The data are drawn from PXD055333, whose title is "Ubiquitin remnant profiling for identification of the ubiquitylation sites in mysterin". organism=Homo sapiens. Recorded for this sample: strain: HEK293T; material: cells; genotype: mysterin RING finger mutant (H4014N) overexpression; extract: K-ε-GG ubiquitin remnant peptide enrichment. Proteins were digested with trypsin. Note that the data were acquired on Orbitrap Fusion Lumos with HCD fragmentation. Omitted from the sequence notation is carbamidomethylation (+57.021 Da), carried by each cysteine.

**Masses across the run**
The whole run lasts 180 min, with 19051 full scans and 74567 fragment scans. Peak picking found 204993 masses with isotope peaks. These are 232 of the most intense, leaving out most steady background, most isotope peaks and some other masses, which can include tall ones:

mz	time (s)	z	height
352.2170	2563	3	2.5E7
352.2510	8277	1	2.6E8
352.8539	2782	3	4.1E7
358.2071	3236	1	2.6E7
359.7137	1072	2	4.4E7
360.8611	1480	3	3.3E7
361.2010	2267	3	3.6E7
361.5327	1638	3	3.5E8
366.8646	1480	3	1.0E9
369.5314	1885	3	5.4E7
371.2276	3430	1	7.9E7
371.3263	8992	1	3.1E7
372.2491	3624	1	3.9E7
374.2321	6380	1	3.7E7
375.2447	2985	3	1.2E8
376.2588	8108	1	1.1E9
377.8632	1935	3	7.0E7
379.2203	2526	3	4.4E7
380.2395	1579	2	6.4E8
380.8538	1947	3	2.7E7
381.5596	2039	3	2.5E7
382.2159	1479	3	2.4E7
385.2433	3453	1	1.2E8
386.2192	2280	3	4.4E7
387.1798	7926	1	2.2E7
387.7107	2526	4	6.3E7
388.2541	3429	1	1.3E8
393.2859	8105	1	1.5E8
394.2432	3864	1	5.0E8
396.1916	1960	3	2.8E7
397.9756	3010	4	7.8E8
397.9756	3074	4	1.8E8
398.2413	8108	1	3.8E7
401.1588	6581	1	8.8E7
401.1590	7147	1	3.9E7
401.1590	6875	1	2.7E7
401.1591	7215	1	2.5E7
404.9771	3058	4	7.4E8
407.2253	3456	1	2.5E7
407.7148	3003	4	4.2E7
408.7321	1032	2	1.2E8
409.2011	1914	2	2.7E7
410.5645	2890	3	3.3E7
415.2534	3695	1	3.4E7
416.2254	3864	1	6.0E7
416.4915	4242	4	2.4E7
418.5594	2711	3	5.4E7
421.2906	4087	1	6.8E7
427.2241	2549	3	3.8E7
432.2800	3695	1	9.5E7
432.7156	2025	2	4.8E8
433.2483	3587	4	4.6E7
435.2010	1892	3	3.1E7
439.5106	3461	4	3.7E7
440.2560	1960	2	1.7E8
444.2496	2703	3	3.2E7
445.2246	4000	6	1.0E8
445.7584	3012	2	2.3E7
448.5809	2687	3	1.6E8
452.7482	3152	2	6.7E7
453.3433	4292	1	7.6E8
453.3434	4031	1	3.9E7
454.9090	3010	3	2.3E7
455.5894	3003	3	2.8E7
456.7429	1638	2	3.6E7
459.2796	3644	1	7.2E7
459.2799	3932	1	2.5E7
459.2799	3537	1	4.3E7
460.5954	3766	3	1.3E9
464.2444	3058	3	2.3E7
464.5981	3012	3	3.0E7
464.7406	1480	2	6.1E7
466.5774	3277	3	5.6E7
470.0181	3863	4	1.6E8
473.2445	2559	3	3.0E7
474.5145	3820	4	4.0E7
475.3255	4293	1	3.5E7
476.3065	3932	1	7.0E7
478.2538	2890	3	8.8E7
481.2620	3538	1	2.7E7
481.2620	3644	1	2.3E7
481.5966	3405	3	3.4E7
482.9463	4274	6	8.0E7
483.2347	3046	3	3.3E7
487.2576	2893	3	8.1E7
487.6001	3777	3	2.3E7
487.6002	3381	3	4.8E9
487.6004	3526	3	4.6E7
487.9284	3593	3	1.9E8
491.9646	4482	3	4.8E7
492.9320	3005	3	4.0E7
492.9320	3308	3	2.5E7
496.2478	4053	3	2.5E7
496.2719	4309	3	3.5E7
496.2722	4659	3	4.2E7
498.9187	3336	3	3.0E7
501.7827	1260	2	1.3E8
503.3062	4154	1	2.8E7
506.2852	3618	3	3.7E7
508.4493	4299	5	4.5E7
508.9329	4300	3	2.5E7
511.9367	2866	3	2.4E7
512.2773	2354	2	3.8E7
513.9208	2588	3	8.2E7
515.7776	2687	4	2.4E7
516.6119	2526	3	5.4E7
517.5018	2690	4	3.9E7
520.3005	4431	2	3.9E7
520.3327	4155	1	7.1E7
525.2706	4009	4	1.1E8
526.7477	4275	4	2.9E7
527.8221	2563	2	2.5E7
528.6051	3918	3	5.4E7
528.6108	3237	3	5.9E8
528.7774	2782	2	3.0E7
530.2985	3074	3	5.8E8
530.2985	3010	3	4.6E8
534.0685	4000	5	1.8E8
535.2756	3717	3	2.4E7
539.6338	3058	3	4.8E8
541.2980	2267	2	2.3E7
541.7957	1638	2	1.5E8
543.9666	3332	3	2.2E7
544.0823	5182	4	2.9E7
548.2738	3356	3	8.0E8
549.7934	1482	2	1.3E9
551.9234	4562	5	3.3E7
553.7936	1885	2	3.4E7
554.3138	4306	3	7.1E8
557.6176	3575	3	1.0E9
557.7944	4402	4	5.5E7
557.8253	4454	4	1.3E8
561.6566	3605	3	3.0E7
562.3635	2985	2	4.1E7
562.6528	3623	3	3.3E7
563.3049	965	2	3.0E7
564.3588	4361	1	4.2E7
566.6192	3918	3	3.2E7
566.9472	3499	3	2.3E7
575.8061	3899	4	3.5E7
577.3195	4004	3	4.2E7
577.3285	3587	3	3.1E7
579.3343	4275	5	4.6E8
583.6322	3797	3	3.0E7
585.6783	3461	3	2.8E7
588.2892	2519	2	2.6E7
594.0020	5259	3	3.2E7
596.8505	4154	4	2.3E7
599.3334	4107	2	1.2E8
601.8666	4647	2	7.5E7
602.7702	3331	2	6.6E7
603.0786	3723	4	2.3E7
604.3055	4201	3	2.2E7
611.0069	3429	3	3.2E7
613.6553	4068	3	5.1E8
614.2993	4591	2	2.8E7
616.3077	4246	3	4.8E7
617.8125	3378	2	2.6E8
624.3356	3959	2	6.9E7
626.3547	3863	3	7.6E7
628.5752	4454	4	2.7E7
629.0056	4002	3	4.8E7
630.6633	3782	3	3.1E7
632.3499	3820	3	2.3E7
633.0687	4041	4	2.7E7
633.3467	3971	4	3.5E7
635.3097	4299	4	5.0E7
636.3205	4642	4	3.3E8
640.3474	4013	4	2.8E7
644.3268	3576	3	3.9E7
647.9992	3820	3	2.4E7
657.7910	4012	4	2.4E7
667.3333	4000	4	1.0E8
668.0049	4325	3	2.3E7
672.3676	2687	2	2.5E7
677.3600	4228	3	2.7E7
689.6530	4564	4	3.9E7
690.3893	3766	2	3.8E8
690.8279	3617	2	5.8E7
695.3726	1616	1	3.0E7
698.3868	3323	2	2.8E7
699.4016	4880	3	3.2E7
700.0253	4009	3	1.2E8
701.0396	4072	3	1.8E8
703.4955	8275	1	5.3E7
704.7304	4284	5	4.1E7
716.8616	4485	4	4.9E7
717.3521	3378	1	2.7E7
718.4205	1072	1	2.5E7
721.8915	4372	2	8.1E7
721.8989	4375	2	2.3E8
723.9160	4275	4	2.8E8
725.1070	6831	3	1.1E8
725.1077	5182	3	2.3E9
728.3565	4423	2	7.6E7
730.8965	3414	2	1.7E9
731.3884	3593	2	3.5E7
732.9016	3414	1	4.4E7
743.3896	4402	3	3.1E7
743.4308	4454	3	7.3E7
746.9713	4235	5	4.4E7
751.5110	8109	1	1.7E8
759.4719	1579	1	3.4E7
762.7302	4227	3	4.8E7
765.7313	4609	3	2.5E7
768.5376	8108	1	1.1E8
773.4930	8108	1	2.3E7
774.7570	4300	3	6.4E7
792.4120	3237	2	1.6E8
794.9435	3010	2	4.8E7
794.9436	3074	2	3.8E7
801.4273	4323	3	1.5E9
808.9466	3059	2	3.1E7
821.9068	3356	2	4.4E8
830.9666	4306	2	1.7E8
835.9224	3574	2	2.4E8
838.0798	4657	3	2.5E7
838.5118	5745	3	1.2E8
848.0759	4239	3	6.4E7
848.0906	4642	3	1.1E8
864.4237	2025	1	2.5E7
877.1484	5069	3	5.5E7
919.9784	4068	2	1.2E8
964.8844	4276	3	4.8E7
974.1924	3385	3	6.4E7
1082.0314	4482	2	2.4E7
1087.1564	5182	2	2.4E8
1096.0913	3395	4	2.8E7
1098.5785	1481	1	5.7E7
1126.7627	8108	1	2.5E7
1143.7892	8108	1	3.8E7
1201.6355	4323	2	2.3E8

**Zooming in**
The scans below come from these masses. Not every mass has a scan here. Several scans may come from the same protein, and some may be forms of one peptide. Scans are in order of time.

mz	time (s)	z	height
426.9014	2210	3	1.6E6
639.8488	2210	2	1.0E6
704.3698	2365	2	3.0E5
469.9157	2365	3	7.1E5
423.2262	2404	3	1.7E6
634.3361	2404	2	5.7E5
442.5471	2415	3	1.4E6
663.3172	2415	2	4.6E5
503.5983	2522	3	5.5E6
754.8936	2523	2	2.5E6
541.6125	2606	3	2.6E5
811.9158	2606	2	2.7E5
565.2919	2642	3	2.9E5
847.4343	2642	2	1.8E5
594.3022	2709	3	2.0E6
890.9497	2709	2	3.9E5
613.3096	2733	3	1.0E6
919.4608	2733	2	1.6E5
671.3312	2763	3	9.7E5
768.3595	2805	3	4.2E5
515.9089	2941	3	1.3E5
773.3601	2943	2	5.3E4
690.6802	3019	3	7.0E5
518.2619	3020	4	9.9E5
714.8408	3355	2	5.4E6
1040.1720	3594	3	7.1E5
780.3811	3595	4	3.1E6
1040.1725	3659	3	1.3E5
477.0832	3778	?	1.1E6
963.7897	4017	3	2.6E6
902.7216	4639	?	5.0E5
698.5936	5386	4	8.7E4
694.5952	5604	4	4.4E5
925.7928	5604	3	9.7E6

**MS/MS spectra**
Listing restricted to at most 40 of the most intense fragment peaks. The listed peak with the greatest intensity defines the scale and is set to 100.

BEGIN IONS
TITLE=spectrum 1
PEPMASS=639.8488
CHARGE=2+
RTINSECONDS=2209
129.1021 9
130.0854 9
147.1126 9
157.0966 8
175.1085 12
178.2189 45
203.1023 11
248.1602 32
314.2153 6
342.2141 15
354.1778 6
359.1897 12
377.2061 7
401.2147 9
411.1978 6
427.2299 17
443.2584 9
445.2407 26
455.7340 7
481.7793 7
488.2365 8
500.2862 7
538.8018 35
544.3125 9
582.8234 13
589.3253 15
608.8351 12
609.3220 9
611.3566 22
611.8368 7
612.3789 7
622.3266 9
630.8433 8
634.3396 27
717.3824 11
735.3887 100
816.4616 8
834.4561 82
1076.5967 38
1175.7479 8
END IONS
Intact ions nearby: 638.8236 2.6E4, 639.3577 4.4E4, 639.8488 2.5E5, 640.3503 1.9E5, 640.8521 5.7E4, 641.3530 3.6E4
Assignments:
147.1126 y1 +K
248.1602 y2 +T
377.2061 y3 +E
634.3396 y6 +GSL
735.3887 y7 +T
834.4561 y8 +V
1076.5967 y9 +K[GG]
538.8018 y9(2+)
589.3253 y10(2+) +T
203.1023 b2 +TT
445.2407 b3 +K[GG]
544.3125 b4 +V
129.1021 y1-H2O
130.0854 y1-NH3
359.1897 y3-H2O
717.3824 y7-H2O
427.2299 b3-H2O
175.1085 a2
630.8433 parent-H2O(2+)
342.2141 int(K[GG]V)
443.2584 int(TK[GG]V)
500.2862 int(K[GG]VTG)
Candidate: TTK[GG]VTGSLETK, very high

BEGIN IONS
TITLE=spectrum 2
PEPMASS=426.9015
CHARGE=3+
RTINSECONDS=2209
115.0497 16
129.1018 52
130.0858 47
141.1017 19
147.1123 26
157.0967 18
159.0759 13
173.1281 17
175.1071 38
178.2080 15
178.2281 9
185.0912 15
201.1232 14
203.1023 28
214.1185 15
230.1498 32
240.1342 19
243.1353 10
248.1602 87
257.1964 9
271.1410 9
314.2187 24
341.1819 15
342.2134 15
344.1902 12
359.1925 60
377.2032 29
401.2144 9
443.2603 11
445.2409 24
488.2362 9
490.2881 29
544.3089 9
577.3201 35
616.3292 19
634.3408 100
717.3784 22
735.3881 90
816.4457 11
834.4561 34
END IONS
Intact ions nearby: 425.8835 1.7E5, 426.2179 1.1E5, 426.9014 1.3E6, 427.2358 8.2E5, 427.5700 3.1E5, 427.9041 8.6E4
The same neutral mass as scan 1, at another charge and at about the same time. The peaks in common include that scan's b3, b4, y1, y2, y3, y6, y7 and y8.
Assignments:
147.1123 y1 +K
248.1602 y2 +T
377.2032 y3 +E
490.2881 y4 +L
577.3201 y5 +S
634.3408 y6 +G
735.3881 y7 +T
834.4561 y8 +V
203.1023 b2 +TT
445.2409 b3 +K[GG]
544.3089 b4 +V
129.1018 y1-H2O
130.0858 y1-NH3
230.1498 y2-H2O
359.1925 y3-H2O
616.3292 y6-H2O
717.3784 y7-H2O
816.4457 y8-H2O
185.0912 b2-H2O
214.1185 b3-H2O(2+)
175.1071 a2
159.0759 int(TG)
173.1281 int(VT-CO)
201.1232 int(VT)
243.1353 int(LE)
314.2187 int(K[GG]V-CO)
342.2134 int(K[GG]V)
344.1902 int(TK[GG])
443.2603 int(TK[GG]V)
Candidate: TTK[GG]VTGSLETK, very high

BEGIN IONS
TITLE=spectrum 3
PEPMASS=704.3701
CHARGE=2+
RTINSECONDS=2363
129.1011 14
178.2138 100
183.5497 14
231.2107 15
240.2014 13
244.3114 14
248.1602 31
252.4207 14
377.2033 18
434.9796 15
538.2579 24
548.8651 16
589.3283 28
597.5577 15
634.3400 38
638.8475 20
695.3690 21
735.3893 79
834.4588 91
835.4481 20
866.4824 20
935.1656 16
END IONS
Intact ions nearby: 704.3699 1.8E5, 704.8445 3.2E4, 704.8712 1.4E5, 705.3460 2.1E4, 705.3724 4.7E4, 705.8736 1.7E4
Compared with scan 1, this peptide measures about 129.04 Da heavier. The peaks in common include scan 1's y2, y3, y6, y7, y8 and y10(2+).
Assignments:
248.1602 y2 +TK
377.2033 y3 +E
634.3400 y6 +GSL
735.3893 y7 +T
834.4588 y8 +V
589.3283 y10(2+) +TK[GG]
129.1011 y1-H2O
695.3690 parent-H2O(2+)
Candidate: ETTK[GG]VTGSLETK, very high

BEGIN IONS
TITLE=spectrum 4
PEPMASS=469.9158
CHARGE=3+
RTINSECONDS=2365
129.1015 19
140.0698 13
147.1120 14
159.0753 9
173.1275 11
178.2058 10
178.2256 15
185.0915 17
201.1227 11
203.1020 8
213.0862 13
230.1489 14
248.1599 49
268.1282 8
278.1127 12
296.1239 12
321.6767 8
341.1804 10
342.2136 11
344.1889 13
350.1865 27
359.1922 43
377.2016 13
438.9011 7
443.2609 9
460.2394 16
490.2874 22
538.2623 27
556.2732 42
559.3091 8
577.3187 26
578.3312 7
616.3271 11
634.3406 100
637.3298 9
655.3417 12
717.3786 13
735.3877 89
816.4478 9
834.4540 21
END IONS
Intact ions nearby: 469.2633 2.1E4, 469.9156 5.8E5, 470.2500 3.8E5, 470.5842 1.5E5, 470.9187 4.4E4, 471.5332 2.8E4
The same neutral mass as scan 3, in a different charge state and at about the same time. The peaks in common include that scan's y2, y3, y6, y7 and y8.
Assignments:
147.1120 y1 +K
248.1599 y2 +T
377.2016 y3 +E
490.2874 y4 +L
577.3187 y5 +S
634.3406 y6 +G
735.3877 y7 +T
834.4540 y8 +V
129.1015 y1-H2O
230.1489 y2-H2O
359.1922 y3-H2O
559.3091 y5-H2O
616.3271 y6-H2O
717.3786 y7-H2O
816.4478 y8-H2O
213.0862 b2-H2O
556.2732 b4-H2O
655.3417 b5-H2O
203.1020 a2
159.0753 int(TG)
173.1275 int(VT-CO)
201.1227 int(VT)
342.2136 int(K[GG]V)
443.2609 int(TK[GG]V)
Candidate: ETTK[GG]VTGSLETK, very high

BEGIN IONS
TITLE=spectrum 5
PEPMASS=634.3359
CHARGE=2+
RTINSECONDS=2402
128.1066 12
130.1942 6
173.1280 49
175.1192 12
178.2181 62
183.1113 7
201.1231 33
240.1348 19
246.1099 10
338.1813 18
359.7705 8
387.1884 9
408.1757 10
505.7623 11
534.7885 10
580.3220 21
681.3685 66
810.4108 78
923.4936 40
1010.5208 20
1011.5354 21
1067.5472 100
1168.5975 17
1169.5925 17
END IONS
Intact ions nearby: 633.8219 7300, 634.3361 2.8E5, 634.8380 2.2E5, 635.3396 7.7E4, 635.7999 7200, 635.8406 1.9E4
Assignments:
175.1192 y1 +R
338.1813 y2 +Y
580.3220 y3 +K[GG]
681.3685 y4 +T
810.4108 y5 +E
923.4936 y6 +L
1010.5208 y7 +S
505.7623 y7(2+)
1067.5472 y8 +G
1168.5975 y9 +T
201.1231 b2 +VT
183.1113 b2-H2O
240.1348 b3-H2O
173.1280 a2
246.1099 int(TGS)
387.1884 int(GSLE)
1169.5925 y9 isotope
Candidate: VTGSLETK[GG]YR, very high

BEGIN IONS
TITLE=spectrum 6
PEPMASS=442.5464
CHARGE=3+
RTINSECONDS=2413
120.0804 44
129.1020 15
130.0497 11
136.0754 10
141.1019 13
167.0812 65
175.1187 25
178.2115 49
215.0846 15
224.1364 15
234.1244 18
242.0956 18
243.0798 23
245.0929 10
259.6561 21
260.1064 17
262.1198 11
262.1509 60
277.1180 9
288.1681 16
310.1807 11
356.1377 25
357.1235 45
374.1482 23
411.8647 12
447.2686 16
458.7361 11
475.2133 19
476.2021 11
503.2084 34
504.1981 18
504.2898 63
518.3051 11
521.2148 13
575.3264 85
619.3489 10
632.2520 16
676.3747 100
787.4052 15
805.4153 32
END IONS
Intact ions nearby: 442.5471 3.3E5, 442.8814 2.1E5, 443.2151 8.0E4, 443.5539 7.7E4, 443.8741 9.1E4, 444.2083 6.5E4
Assignments:
175.1187 y1 +R
262.1509 y2 +S
504.2898 y3 +K[GG]
575.3264 y4 +A
288.1681 y4(2+)
676.3747 y5 +T
805.4153 y6 +E
260.1064 b2 +QM
374.1482 b3 +N
521.2148 b4 +F
787.4052 y6-H2O
242.0956 b2-H2O
243.0798 b2-NH3
356.1377 b3-H2O
357.1235 b3-NH3
503.2084 b4-H2O
632.2520 b5-H2O
234.1244 int(NF-CO)
262.1198 int(NF)
277.1180 int(FE)
120.0804 immonium F
Candidate: QMNFETAK[GG]SR, very high

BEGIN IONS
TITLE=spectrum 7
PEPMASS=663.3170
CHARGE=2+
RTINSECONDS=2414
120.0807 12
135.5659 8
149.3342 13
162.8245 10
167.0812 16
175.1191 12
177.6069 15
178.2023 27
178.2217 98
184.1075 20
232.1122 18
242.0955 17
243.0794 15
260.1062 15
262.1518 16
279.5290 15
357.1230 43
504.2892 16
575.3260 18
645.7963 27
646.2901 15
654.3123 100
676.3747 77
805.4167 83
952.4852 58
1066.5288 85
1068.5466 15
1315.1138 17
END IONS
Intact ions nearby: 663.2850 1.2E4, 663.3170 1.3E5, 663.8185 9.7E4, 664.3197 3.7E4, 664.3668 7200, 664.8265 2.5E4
The same neutral mass as scan 6, at another charge and at about the same time. Shared peaks include scan 6's b2, y1, y2, y3, y4, y5 and y6.
Assignments:
175.1191 y1 +R
262.1518 y2 +S
504.2892 y3 +K[GG]
575.3260 y4 +A
676.3747 y5 +T
805.4167 y6 +E
952.4852 y7 +F
1066.5288 y8 +N
260.1062 b2 +QM
242.0955 b2-H2O
243.0794 b2-NH3
357.1230 b3-NH3
232.1122 a2
654.3123 parent-H2O(2+)
120.0807 immonium F
Candidate: QMNFETAK[GG]SR, very high

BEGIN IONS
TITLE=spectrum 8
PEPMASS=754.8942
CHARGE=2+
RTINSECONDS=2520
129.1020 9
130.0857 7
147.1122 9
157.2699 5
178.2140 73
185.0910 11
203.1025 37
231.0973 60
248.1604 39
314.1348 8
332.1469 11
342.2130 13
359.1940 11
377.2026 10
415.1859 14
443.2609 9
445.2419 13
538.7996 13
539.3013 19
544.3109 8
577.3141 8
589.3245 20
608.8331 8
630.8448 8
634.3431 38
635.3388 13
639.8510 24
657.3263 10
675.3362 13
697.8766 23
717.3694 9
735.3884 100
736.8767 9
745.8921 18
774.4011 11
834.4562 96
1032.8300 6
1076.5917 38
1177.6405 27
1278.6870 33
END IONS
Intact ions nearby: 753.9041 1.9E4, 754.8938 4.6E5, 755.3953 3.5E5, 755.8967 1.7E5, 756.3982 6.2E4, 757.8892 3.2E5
Relative to scan 3, the neutral mass is about 101.05 Da heavier. The peaks in common include that scan's y2, y3, y6, y7, y8 and y10(2+).
Assignments:
147.1122 y1 +K
248.1604 y2 +T
377.2026 y3 +E
577.3141 y5 +SL
634.3431 y6 +G
735.3884 y7 +T
834.4562 y8 +V
1076.5917 y9 +K[GG]
538.7996 y9(2+)
1177.6405 y10 +T
589.3245 y10(2+)
1278.6870 y11 +T
639.8510 y11(2+)
231.0973 b2 +TE
332.1469 b3 +T
675.3362 b5 +TK[GG]
774.4011 b6 +V
129.1020 y1-H2O
130.0857 y1-NH3
359.1940 y3-H2O
717.3694 y7-H2O
630.8448 y11-H2O(2+)
314.1348 b3-H2O
415.1859 b4-H2O
657.3263 b5-H2O
203.1025 a2
745.8921 parent-H2O(2+)
342.2130 int(K[GG]V)
443.2609 int(TK[GG]V)
445.2419 int(TTK[GG])
544.3109 int(TTK[GG]V)
Candidate: TETTK[GG]VTGSLETK, very high

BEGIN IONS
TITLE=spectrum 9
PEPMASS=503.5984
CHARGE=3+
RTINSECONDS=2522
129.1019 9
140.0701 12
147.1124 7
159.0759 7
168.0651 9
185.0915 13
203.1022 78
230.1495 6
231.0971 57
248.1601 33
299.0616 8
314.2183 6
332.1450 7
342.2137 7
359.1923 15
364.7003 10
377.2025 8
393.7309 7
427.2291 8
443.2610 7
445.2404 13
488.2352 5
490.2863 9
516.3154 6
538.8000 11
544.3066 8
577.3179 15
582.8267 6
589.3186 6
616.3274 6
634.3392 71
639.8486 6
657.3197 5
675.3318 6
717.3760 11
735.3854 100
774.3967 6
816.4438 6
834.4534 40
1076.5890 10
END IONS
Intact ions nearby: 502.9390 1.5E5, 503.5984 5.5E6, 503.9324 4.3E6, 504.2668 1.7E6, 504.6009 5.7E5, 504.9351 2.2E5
Same neutral mass as scan 8, at another charge and at about the same time. Shared peaks include scan 8's y5, y6, y7, y8, y9, y9(2+), y10(2+) and y11(2+).
Assignments:
147.1124 y1 +K
248.1601 y2 +T
377.2025 y3 +E
490.2863 y4 +L
577.3179 y5 +S
634.3392 y6 +G
735.3854 y7 +T
834.4534 y8 +V
1076.5890 y9 +K[GG]
538.8000 y9(2+)
589.3186 y10(2+) +T
639.8486 y11(2+) +T
231.0971 b2 +TE
332.1450 b3 +T
675.3318 b5 +TK[GG]
774.3967 b6 +V
129.1019 y1-H2O
230.1495 y2-H2O
359.1923 y3-H2O
616.3274 y6-H2O
717.3760 y7-H2O
816.4438 y8-H2O
657.3197 b5-H2O
203.1022 a2
159.0759 int(TG)
314.2183 int(K[GG]V-CO)
342.2137 int(K[GG]V)
427.2291 int(TTK[GG]-H2O)
443.2610 int(TK[GG]V)
445.2404 int(TTK[GG])
544.3066 int(TTK[GG]V)
Candidate: TETTK[GG]VTGSLETK, very high

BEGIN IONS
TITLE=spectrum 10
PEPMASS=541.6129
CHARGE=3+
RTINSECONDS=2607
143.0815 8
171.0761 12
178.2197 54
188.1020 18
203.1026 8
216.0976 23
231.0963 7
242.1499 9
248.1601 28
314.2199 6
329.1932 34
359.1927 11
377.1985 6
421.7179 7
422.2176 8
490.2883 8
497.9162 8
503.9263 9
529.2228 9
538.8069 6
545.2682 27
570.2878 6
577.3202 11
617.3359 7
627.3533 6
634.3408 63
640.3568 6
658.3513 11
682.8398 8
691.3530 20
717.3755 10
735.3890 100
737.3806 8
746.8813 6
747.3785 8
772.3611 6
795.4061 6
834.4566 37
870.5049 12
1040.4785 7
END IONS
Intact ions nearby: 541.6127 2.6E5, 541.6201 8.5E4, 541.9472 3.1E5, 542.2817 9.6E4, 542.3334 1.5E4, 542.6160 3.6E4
Against scan 8, this peptide measures about 114.04 Da heavier. The peaks in common include scan 8's y2, y3, y5, y6, y7, y8 and y9(2+).
Assignments:
248.1601 y2 +TK
377.1985 y3 +E
490.2883 y4 +L
577.3202 y5 +S
634.3408 y6 +G
735.3890 y7 +T
834.4566 y8 +V
538.8069 y9(2+) +K[GG]
216.0976 b2 +NT
359.1927 y3-H2O
717.3755 y7-H2O
529.2228 b5-H2O
188.1020 a2
203.1026 int(TT)
231.0963 int(TE)
Candidate: NTETTK[GG]VTGSLETK, very high

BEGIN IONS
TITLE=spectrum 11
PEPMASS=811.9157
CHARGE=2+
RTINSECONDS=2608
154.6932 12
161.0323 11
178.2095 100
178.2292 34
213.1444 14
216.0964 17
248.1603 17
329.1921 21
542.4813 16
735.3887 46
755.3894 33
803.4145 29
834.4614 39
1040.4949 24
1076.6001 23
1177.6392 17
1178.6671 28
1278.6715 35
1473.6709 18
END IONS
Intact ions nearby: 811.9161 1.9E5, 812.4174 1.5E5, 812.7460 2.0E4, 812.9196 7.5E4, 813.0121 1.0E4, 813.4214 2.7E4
Same neutral mass as scan 10, at another charge and at about the same time. The peaks in common include scan 10's b2, y2, y7 and y8.
Assignments:
248.1603 y2 +TK
735.3887 y7
834.4614 y8 +V
1076.6001 y9 +K[GG]
1177.6392 y10 +T
1278.6715 y11 +T
216.0964 b2 +NT
803.4145 parent-NH3(2+)
Candidate: NTETTK[GG]VTGSLETK, very high

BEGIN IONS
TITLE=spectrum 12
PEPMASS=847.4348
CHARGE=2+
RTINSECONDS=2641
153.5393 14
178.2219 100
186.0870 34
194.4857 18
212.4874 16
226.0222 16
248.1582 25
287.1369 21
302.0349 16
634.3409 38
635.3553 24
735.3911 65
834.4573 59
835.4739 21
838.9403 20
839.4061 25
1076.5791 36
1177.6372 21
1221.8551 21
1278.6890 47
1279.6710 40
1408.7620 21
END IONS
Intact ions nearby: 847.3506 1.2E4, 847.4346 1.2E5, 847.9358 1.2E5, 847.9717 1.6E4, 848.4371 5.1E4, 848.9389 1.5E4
Relative to scan 10, the neutral mass is about 71.04 Da heavier. Shared peaks include that scan's y2, y6, y7 and y8. Moved by the same mass: scan 10's b2 to 287.1369 (b3 here).
Assignments:
248.1582 y2 +TK
634.3409 y6
735.3911 y7 +T
834.4573 y8 +V
1076.5791 y9 +K[GG]
1177.6372 y10 +T
1278.6890 y11 +T
186.0870 b2 +AN
287.1369 b3 +T
Candidate: ANTETTK[GG]VTGSLETK, very high

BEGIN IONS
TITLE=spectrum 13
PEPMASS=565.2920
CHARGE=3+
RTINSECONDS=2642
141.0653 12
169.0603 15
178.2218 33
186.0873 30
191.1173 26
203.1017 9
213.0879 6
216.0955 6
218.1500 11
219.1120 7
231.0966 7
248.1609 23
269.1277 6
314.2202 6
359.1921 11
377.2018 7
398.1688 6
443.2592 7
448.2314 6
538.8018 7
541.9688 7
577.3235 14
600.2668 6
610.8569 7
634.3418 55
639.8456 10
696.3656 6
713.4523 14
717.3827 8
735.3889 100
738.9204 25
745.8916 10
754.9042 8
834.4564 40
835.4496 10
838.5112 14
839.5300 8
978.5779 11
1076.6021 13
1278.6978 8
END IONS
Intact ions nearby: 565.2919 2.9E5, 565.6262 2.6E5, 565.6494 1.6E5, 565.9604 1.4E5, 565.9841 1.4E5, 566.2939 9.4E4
Same neutral mass as scan 12, in a different charge state and at about the same time. Shared peaks include that scan's b2, y2, y6, y7, y8, y9 and y11.
Assignments:
248.1609 y2 +TK
377.2018 y3 +E
577.3235 y5 +SL
634.3418 y6 +G
735.3889 y7 +T
834.4564 y8 +V
1076.6021 y9 +K[GG]
538.8018 y9(2+)
1278.6978 y11 +TT
639.8456 y11(2+)
754.9042 y13(2+) +TE
186.0873 b2 +AN
359.1921 y3-H2O
717.3827 y7-H2O
745.8916 y13-H2O(2+)
169.0603 b2-NH3
269.1277 b3-H2O
398.1688 b4-H2O
600.2668 b6-H2O
203.1017 int(TT)
213.0879 int(TE-H2O)
231.0966 int(TE)
443.2592 int(TK[GG]V)
Candidate: ANTETTK[GG]VTGSLETK, very high

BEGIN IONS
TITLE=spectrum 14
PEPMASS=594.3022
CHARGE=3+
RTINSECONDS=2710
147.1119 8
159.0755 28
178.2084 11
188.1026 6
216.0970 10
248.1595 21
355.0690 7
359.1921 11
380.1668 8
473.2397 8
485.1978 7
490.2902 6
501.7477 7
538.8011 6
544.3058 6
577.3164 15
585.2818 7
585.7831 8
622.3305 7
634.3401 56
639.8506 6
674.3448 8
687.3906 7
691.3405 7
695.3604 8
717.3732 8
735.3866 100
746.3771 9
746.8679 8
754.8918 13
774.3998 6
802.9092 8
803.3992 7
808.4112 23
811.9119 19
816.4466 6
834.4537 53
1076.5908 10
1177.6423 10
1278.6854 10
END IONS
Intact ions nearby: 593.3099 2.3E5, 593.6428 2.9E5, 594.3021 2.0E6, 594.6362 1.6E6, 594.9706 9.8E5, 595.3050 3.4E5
Against scan 12, this peptide measures about 87.03 Da heavier. The peaks in common include that scan's y2, y6, y7, y8, y9, y10 and y11.
Assignments:
147.1119 y1 +K
248.1595 y2 +T
490.2902 y4 +LE
577.3164 y5 +S
634.3401 y6 +G
735.3866 y7 +T
834.4537 y8 +V
1076.5908 y9 +K[GG]
538.8011 y9(2+)
1177.6423 y10 +T
1278.6854 y11 +T
639.8506 y11(2+)
754.8918 y13(2+) +TE
811.9119 y14(2+) +N
159.0755 b2 +SA
359.1921 y3-H2O
717.3732 y7-H2O
816.4466 y8-H2O
695.3604 y12-H2O(2+)
746.3771 y13-NH3(2+)
802.9092 y14-H2O(2+)
803.3992 y14-NH3(2+)
485.1978 b5-H2O
188.1026 int(NT-CO)
216.0970 int(NT)
544.3058 int(TTK[GG]V)
Candidate: SANTETTK[GG]VTGSLETK, very high

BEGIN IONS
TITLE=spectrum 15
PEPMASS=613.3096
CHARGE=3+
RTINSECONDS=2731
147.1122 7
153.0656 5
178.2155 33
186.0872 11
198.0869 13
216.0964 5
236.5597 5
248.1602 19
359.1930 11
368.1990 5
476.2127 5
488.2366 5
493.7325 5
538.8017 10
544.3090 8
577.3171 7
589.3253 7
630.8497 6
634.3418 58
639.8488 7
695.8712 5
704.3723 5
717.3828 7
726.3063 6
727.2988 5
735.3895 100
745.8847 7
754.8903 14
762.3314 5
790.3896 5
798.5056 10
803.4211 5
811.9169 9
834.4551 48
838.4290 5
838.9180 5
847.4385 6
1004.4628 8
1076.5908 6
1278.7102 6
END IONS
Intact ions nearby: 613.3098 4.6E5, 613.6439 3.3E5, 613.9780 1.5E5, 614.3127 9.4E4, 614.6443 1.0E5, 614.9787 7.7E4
Against scan 14, the neutral mass is about 57.02 Da heavier. Recurring here: scan 14's y7, y8, y9, y9(2+), y11, y11(2+), y13(2+) and y14(2+). Shifted by that mass: that scan's b2 to 216.0964 (b3 here).
Assignments:
147.1122 y1 +K
248.1602 y2 +T
577.3171 y5 +SLE
634.3418 y6 +G
735.3895 y7 +T
368.1990 y7(2+)
834.4551 y8 +V
1076.5908 y9 +K[GG]
538.8017 y9(2+)
589.3253 y10(2+) +T
1278.7102 y11 +T
639.8488 y11(2+)
704.3723 y12(2+) +E
754.8903 y13(2+) +T
811.9169 y14(2+) +N
847.4385 y15(2+) +A
216.0964 b3 +GSA
762.3314 b8
1004.4628 b9 +K[GG]
359.1930 y3-H2O
717.3828 y7-H2O
630.8497 y11-H2O(2+)
745.8847 y13-H2O(2+)
838.4290 y15-H2O(2+)
838.9180 y15-NH3(2+)
198.0869 b3-H2O
493.7325 b9-H2O(2+)
186.0872 int(AN)
544.3090 int(TTK[GG]V)
Candidate: GSANTETTK[GG]VTGSLETK, very high

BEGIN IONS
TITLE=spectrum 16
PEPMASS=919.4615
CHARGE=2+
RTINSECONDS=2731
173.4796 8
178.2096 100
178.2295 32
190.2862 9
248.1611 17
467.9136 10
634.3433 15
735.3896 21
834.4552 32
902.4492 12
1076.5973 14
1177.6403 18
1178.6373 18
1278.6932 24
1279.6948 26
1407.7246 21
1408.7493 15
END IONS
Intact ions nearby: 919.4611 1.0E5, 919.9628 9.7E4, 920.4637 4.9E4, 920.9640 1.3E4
Same neutral mass as scan 15, in a different charge state and at about the same time. The peaks in common include scan 15's y2, y6, y7, y8, y9 and y11.
Assignments:
248.1611 y2 +TK
634.3433 y6
735.3896 y7 +T
834.4552 y8 +V
1076.5973 y9 +K[GG]
1177.6403 y10 +T
1278.6932 y11 +T
1407.7246 y12 +E
1178.6373 y10 isotope
1279.6948 y11 isotope
Candidate: GSANTETTK[GG]VTGSLETK, very high

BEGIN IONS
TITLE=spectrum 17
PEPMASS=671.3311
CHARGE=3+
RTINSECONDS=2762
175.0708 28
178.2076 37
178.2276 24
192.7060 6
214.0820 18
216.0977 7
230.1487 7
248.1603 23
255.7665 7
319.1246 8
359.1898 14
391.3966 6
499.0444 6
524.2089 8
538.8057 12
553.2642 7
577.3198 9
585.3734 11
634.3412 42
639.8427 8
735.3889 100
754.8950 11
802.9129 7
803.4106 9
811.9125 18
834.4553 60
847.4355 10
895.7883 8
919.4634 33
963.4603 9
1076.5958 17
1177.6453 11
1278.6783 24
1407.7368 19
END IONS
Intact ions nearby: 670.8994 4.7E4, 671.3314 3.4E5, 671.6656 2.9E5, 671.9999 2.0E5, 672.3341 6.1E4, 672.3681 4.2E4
Compared with scan 16, the neutral mass is about 174.06 Da heavier. Shared peaks include that scan's y2, y6, y7, y8, y9, y10, y11 and y12.
Assignments:
248.1603 y2 +TK
577.3198 y5 +SLE
634.3412 y6 +G
735.3889 y7 +T
834.4553 y8 +V
1076.5958 y9 +K[GG]
538.8057 y9(2+)
1177.6453 y10 +T
1278.6783 y11 +T
639.8427 y11(2+)
1407.7368 y12 +E
754.8950 y13(2+) +T
811.9125 y14(2+) +N
847.4355 y15(2+) +A
919.4634 y17(2+) +GS
175.0708 b2 +SS
319.1246 b4 +GS
230.1487 y2-H2O
359.1898 y3-H2O
802.9129 y14-H2O(2+)
803.4106 y14-NH3(2+)
214.0820 b3-H2O
216.0977 int(NT)
Candidate: SSGSANTETTK[GG]VTGSLETK, very high

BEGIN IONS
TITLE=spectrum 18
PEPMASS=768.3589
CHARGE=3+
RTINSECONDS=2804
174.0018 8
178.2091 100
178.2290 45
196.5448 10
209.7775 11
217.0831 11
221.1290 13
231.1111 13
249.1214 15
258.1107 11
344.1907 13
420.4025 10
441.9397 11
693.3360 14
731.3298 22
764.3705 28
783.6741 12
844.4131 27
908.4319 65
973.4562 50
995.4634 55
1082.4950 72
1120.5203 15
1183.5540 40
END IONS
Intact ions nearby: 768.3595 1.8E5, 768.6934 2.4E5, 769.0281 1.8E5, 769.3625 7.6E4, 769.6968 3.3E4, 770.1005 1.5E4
Assignments:
693.3360 y6
764.3705 y7 +A
908.4319 y9 +GS
995.4634 y10 +S
1082.4950 y11 +S
1183.5540 y12 +T
344.1907 b2 +TK[GG]
731.3298 b6
844.4131 b7 +L
973.4562 b8 +E
1120.5203 b9 +F
217.0831 int(SE)
221.1290 int(FT-CO)
231.1111 int(FT-H2O)
249.1214 int(FT)
Candidate: TK[GG]SENGLEFTSSGSANTETTK, very high

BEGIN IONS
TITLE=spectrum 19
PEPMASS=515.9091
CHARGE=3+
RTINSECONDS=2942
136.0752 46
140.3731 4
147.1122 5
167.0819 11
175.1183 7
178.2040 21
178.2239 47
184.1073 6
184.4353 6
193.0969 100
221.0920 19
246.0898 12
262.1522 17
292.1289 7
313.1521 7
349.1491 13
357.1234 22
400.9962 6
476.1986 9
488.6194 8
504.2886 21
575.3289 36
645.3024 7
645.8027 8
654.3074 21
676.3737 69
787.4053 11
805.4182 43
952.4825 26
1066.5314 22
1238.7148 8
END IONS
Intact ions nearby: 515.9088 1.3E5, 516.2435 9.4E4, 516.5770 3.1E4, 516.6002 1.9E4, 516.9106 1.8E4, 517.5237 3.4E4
Compared with scan 7, the neutral mass is about 220.09 Da heavier. Shared peaks include that scan's y1, y2, y3, y4, y5, y6, y7 and y8.
Assignments:
175.1183 y1 +R
262.1522 y2 +S
504.2886 y3 +K[GG]
575.3289 y4 +A
676.3737 y5 +T
805.4182 y6 +E
952.4825 y7 +F
1066.5314 y8 +N
221.0920 b2 +GY
349.1491 b3 +Q
787.4053 y6-H2O
654.3074 y10-H2O(2+)
193.0969 a2
246.0898 int(MN)
292.1289 int(YQ)
136.0752 immonium Y
Candidate: GYQMNFETAK[GG]SR, very high

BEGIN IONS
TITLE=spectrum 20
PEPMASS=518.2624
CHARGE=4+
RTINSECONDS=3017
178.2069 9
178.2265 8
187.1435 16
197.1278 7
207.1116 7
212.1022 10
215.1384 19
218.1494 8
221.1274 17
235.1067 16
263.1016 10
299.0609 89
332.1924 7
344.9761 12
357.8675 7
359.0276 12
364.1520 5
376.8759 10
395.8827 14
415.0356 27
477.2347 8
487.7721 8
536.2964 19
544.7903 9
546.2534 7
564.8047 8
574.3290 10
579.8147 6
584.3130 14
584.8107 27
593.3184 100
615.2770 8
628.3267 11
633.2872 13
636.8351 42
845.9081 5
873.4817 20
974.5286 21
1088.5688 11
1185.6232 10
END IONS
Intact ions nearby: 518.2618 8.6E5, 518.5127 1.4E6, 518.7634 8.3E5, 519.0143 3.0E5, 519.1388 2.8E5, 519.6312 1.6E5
Assignments:
218.1494 y2 +AK
332.1924 y3 +N
574.3290 y4 +K[GG]
873.4817 y6 +GK[GG]
974.5286 y7 +T
487.7721 y7(2+)
1088.5688 y8 +N
544.7903 y8(2+)
1185.6232 y9 +P
593.3184 y9(2+)
395.8827 y9(3+)
636.8351 y10(2+) +S
215.1384 b2 +LT
477.2347 b4 +FD
584.3130 y9-H2O(2+)
584.8107 y9-NH3(2+)
628.3267 y10-NH3(2+)
845.9081 y14-H2O(2+)
197.1278 b2-H2O
546.2534 b5-H2O
633.2872 b6-H2O
187.1435 a2
207.1116 int(SF-CO)
212.1022 int(PN)
235.1067 int(SF)
263.1016 int(FD)
364.1520 int(TFD)
Candidate: LTFDSSFSPNTGK[GG]K[GG]NAK, moderate

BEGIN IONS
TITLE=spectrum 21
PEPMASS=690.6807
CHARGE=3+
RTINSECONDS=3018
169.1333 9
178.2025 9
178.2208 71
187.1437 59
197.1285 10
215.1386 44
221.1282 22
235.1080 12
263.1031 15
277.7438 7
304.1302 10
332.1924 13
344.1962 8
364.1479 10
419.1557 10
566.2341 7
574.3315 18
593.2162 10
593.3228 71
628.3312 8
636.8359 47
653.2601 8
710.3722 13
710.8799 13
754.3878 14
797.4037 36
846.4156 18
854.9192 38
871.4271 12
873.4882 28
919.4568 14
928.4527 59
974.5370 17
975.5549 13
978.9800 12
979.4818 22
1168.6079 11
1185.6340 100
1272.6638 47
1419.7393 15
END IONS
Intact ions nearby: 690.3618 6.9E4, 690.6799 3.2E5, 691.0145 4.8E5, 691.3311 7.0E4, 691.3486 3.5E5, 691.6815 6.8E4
Assignments: nothing assigned
Candidate: unassigned

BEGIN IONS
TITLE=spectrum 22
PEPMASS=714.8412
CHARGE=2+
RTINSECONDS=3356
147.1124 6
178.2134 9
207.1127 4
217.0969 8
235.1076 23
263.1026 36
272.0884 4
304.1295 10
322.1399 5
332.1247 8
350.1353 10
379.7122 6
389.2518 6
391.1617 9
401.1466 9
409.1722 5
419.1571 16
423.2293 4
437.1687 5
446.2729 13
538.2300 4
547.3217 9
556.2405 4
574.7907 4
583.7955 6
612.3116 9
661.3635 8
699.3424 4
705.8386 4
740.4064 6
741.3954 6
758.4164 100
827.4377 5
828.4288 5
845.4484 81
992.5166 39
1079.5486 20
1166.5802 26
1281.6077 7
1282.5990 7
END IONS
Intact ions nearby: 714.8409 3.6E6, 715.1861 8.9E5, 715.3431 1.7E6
Assignments:
147.1124 y1 +K
389.2518 y2 +K[GG]
446.2729 y3 +G
547.3217 y4 +T
661.3635 y5 +N
758.4164 y6 +P
379.7122 y6(2+)
845.4484 y7 +S
423.2293 y7(2+)
992.5166 y8 +F
1079.5486 y9 +S
1166.5802 y10 +S
583.7955 y10(2+)
1281.6077 y11 +D
263.1026 b2 +FD
350.1353 b3 +S
437.1687 b4 +S
740.4064 y6-H2O
741.3954 y6-NH3
827.4377 y7-H2O
828.4288 y7-NH3
574.7907 y10-H2O(2+)
332.1247 b3-H2O
419.1571 b4-H2O
235.1076 a2
322.1399 a3
409.1722 a4
705.8386 parent-H2O(2+)
612.3116 int(PNTGK[GG])
Candidate: FDSSFSPNTGK[GG]K, very high

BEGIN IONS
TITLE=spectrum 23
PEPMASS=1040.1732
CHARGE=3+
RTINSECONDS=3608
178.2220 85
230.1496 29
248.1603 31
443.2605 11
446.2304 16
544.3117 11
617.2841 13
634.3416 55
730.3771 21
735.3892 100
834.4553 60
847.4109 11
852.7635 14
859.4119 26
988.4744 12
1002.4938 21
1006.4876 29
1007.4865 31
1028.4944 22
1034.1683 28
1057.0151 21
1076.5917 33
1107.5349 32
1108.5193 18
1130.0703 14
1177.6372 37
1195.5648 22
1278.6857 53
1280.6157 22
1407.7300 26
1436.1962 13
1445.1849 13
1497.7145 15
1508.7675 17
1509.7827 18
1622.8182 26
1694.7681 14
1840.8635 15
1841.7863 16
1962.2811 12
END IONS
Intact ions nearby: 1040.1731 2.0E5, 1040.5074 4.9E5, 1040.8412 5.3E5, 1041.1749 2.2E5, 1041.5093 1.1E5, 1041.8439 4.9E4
Against scan 17, this peptide measures about 1106.53 Da heavier. Shared peaks include that scan's y2, y6, y7, y8, y9, y10, y11 and y12.
Assignments:
248.1603 y2 +TK
634.3416 y6
735.3892 y7 +T
834.4553 y8 +V
1076.5917 y9 +K[GG]
1177.6372 y10 +T
1278.6857 y11 +T
1407.7300 y12 +E
1508.7675 y13 +T
1622.8182 y14 +N
1057.0151 y20(2+)
1445.1849 y27(2+)
230.1496 b2 +TK
446.2304 b4 +SE
617.2841 b6 +NG
730.3771 b7 +L
859.4119 b8 +E
1006.4876 b9 +F
1107.5349 b10 +T
1436.1962 b27(2+)
988.4744 b9-H2O
1694.7681 b17-NH3
1034.1683 parent-H2O(3+)
443.2605 int(TK[GG]V)
544.3117 int(TTK[GG]V)
1007.4865 b9 isotope
1509.7827 y13 isotope
Candidate: TKSENGLEFTSSGSANTETTK[GG]VTGSLETK, very high

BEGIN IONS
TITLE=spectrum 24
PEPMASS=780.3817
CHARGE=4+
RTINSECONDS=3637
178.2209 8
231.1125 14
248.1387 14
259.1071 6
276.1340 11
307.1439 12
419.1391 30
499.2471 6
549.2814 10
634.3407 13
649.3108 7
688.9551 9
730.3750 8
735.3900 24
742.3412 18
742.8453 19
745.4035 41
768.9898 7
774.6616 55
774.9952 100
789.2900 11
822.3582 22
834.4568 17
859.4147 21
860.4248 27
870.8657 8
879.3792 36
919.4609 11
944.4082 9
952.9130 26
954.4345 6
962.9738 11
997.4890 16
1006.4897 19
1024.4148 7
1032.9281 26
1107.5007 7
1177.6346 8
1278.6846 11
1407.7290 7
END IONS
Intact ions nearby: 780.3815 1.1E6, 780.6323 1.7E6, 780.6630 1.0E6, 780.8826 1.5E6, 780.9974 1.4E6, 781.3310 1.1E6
The same neutral mass as scan 23, in a different charge state and at about the same time. The peaks in common include that scan's b8, b9, y6, y7, y8, y10, y11 and y12.
Assignments:
634.3407 y6
735.3900 y7 +T
834.4568 y8 +V
1177.6346 y10 +TK[GG]
1278.6846 y11 +T
1407.7290 y12 +E
919.4609 y17(2+)
962.9738 y18(2+) +S
730.3750 b7
859.4147 b8 +E
1006.4897 b9 +F
997.4890 y19-H2O(2+)
Candidate: TKSENGLEFTSSGSANTETTK[GG]VTGSLETK, high

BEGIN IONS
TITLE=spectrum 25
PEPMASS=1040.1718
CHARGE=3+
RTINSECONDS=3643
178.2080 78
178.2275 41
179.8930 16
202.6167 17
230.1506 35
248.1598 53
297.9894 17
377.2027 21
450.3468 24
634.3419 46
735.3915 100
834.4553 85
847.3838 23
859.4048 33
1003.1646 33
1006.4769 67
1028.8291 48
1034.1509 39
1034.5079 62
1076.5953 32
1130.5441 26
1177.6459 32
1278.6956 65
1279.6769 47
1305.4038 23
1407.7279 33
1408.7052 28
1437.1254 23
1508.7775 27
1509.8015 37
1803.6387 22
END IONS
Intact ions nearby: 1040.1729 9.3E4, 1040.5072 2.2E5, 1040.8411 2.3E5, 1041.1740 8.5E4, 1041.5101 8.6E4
Same neutral mass as scan 24, at another charge and at about the same time. The peaks in common include scan 24's b8, b9, y6, y7, y8, y10, y11 and y12.
Assignments:
248.1598 y2 +TK
377.2027 y3 +E
634.3419 y6 +GSL
735.3915 y7 +T
834.4553 y8 +V
1076.5953 y9 +K[GG]
1177.6459 y10 +T
1278.6956 y11 +T
1407.7279 y12 +E
1508.7775 y13 +T
1130.5441 y21(2+)
230.1506 b2 +TK
859.4048 b8
1006.4769 b9 +F
847.3838 b17-H2O(2+)
1034.1509 parent-H2O(3+)
1034.5079 parent-NH3(3+)
Candidate: TKSENGLEFTSSGSANTETTK[GG]VTGSLETK, high

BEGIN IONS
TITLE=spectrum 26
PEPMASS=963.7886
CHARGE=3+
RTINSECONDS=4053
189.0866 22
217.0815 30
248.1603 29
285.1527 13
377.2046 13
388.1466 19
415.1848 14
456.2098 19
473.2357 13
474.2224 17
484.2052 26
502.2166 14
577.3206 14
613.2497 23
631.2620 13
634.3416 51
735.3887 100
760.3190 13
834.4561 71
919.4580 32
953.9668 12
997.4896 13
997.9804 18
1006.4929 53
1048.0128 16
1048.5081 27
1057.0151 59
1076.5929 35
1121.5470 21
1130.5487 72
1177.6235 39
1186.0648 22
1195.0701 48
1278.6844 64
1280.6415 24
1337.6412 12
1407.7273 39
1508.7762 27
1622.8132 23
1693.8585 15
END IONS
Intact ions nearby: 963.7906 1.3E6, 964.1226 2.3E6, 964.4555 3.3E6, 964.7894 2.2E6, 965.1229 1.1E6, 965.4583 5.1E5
Relative to scan 25, this peptide measures about 229.15 Da lighter. Recurring here: scan 25's y6, y7, y8, y9, y11, y12, y13 and y21(2+).
Assignments:
248.1603 y2 +TK
377.2046 y3 +E
577.3206 y5 +SL
634.3416 y6 +G
735.3887 y7 +T
834.4561 y8 +V
1076.5929 y9 +K[GG]
1278.6844 y11 +TT
1407.7273 y12 +E
1508.7762 y13 +T
1622.8132 y14 +N
1693.8585 y15 +A
919.4580 y17(2+) +GS
1006.4929 y19(2+) +SS
1057.0151 y20(2+) +T
1130.5487 y21(2+) +F
1195.0701 y22(2+) +E
217.0815 b2 +SE
388.1466 b4 +NG
953.9668 y18-H2O(2+)
997.4896 y19-H2O(2+)
997.9804 y19-NH3(2+)
1048.0128 y20-H2O(2+)
1048.5081 y20-NH3(2+)
1121.5470 y21-H2O(2+)
1186.0648 y22-H2O(2+)
484.2052 b5-NH3
613.2497 b6-NH3
760.3190 b7-NH3
189.0866 a2
285.1527 int(NGL)
Candidate: SENGLEFTSSGSANTETTK[GG]VTGSLETK, very high

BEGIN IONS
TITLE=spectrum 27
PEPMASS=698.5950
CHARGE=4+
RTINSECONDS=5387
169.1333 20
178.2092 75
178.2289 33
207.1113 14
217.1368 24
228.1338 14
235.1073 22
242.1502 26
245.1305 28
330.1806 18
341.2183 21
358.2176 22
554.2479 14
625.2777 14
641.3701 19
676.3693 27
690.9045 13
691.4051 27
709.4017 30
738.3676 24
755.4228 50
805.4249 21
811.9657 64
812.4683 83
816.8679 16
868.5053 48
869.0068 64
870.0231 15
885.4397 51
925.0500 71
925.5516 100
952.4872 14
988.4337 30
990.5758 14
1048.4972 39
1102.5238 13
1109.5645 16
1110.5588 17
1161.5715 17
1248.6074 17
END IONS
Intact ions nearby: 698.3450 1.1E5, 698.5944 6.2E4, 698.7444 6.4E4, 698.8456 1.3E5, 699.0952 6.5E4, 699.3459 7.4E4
Against scan 19, the neutral mass is about 1245.65 Da heavier. Shared peaks include scan 19's y5, y6 and y7.
Assignments:
676.3693 y5
805.4249 y6 +E
952.4872 y7 +F
816.8679 y13(2+)
242.1502 b3 +GAL
341.2183 b4 +V
330.1806 y5-NH3(2+)
1048.4972 y8-H2O
Candidate: GALVLGYEGWLAGYQM[Oxidation]NFETAK[GG]SR, high

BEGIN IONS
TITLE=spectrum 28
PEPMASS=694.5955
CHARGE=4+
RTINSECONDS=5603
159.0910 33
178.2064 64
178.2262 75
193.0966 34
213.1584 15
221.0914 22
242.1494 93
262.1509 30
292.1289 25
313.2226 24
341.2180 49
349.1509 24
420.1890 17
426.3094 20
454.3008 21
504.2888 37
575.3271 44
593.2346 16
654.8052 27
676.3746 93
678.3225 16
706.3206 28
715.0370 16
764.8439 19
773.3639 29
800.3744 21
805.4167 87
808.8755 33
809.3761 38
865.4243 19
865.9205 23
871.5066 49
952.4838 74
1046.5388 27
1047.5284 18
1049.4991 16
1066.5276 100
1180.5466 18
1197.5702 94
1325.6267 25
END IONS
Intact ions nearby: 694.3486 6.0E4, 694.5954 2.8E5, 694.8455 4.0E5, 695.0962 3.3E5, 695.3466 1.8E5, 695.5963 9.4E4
Relative to scan 27, this peptide measures about 16.00 Da lighter. Recurring here: scan 27's b3, b4, y5, y6 and y7. Moved by the same mass, divided by the ion's charge: that scan's y13(2+) to 808.8755.
Assignments:
262.1509 y2 +SR
504.2888 y3 +K[GG]
575.3271 y4 +A
676.3746 y5 +T
805.4167 y6 +E
952.4838 y7 +F
1066.5276 y8 +N
1197.5702 y9 +M
1325.6267 y10 +Q
773.3639 y12(2+) +GY
808.8755 y13(2+) +A
865.4243 y14(2+) +L
242.1494 b3 +GAL
341.2180 b4 +V
454.3008 b5 +L
1046.5388 b10
1049.4991 y8-NH3
1180.5466 y9-NH3
654.8052 y10-NH3(2+)
764.8439 y12-NH3(2+)
313.2226 a4
426.3094 a5
193.0966 int(GY-CO)
213.1584 int(LV)
221.0914 int(GY)
292.1289 int(YQ)
349.1509 int(GYQ)
420.1890 int(AGYQ)
159.0910 immonium W
809.3761 y13(2+) isotope
865.9205 y14(2+) isotope
Candidate: GALVLGYEGWLAGYQMNFETAK[GG]SR, very high

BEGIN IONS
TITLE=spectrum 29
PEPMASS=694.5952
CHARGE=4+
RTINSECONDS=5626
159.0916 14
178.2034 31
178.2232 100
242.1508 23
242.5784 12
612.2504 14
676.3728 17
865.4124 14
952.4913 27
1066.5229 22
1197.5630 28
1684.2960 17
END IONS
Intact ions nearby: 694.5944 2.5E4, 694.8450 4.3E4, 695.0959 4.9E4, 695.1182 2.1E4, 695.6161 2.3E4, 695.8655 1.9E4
Same precursor as scan 28 and at about the same time. Recurring here: scan 28's b3, y5, y7, y8, y9 and y14(2+).
Assignments:
676.3728 y5
952.4913 y7 +FE
1066.5229 y8 +N
1197.5630 y9 +M
865.4124 y14(2+)
242.1508 b3 +GAL
159.0916 immonium W
Candidate: GALVLGYEGWLAGYQMNFETAK[GG]SR, high

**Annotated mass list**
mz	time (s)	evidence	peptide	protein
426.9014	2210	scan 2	TTK[GG]VTGSLETK	VDAC1
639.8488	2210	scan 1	TTK[GG]VTGSLETK	VDAC1
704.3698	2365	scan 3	ETTK[GG]VTGSLETK	VDAC1
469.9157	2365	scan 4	ETTK[GG]VTGSLETK	VDAC1
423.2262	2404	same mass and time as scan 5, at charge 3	VTGSLETK[GG]YR	VDAC1
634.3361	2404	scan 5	VTGSLETK[GG]YR	VDAC1
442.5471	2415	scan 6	QMNFETAK[GG]SR	VDAC1
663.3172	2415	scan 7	QMNFETAK[GG]SR	VDAC1
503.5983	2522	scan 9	TETTK[GG]VTGSLETK	VDAC1
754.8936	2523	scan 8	TETTK[GG]VTGSLETK	VDAC1
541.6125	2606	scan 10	NTETTK[GG]VTGSLETK	VDAC1
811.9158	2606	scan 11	NTETTK[GG]VTGSLETK	VDAC1
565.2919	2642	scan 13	ANTETTK[GG]VTGSLETK	VDAC1
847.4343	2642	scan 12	ANTETTK[GG]VTGSLETK	VDAC1
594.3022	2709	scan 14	SANTETTK[GG]VTGSLETK	VDAC1
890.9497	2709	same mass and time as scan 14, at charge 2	SANTETTK[GG]VTGSLETK	VDAC1
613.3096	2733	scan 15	GSANTETTK[GG]VTGSLETK	VDAC1
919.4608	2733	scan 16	GSANTETTK[GG]VTGSLETK	VDAC1
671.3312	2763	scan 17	SSGSANTETTK[GG]VTGSLETK	VDAC1
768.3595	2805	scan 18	TK[GG]SENGLEFTSSGSANTETTK	VDAC1
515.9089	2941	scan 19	GYQMNFETAK[GG]SR	VDAC1
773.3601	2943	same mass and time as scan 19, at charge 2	GYQMNFETAK[GG]SR	VDAC1
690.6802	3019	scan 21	unknown	-
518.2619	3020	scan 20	LTFDSSFSPNTGK[GG]K[GG]NAK (uncertain)	VDAC1, if the peptide is right
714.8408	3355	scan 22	FDSSFSPNTGK[GG]K	VDAC1
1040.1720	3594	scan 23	TKSENGLEFTSSGSANTETTK[GG]VTGSLETK	VDAC1
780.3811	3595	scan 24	TKSENGLEFTSSGSANTETTK[GG]VTGSLETK	VDAC1
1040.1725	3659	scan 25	TKSENGLEFTSSGSANTETTK[GG]VTGSLETK	VDAC1
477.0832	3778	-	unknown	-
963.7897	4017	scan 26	SENGLEFTSSGSANTETTK[GG]VTGSLETK	VDAC1
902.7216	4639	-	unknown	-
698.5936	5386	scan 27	GALVLGYEGWLAGYQM[Oxidation]NFETAK[GG]SR	VDAC1
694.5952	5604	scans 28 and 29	GALVLGYEGWLAGYQMNFETAK[GG]SR	VDAC1
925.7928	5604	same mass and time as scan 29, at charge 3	GALVLGYEGWLAGYQMNFETAK[GG]SR	VDAC1

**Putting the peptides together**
- Scans 1, 2, 3, 4, 5, 6, 7, 8, 9, 10, 11, 12, 13, 14, 15, 16, 17, 18, 19, 22, 23, 24, 25, 26, 27, 28 and 29: 16 peptides of Non-selective voltage-gated ion channel VDAC1 (VDAC1, P21796). These scans cover residues 33-63, 99-110 and 140-163 of its 283 residues. Scan 20 may belong here too.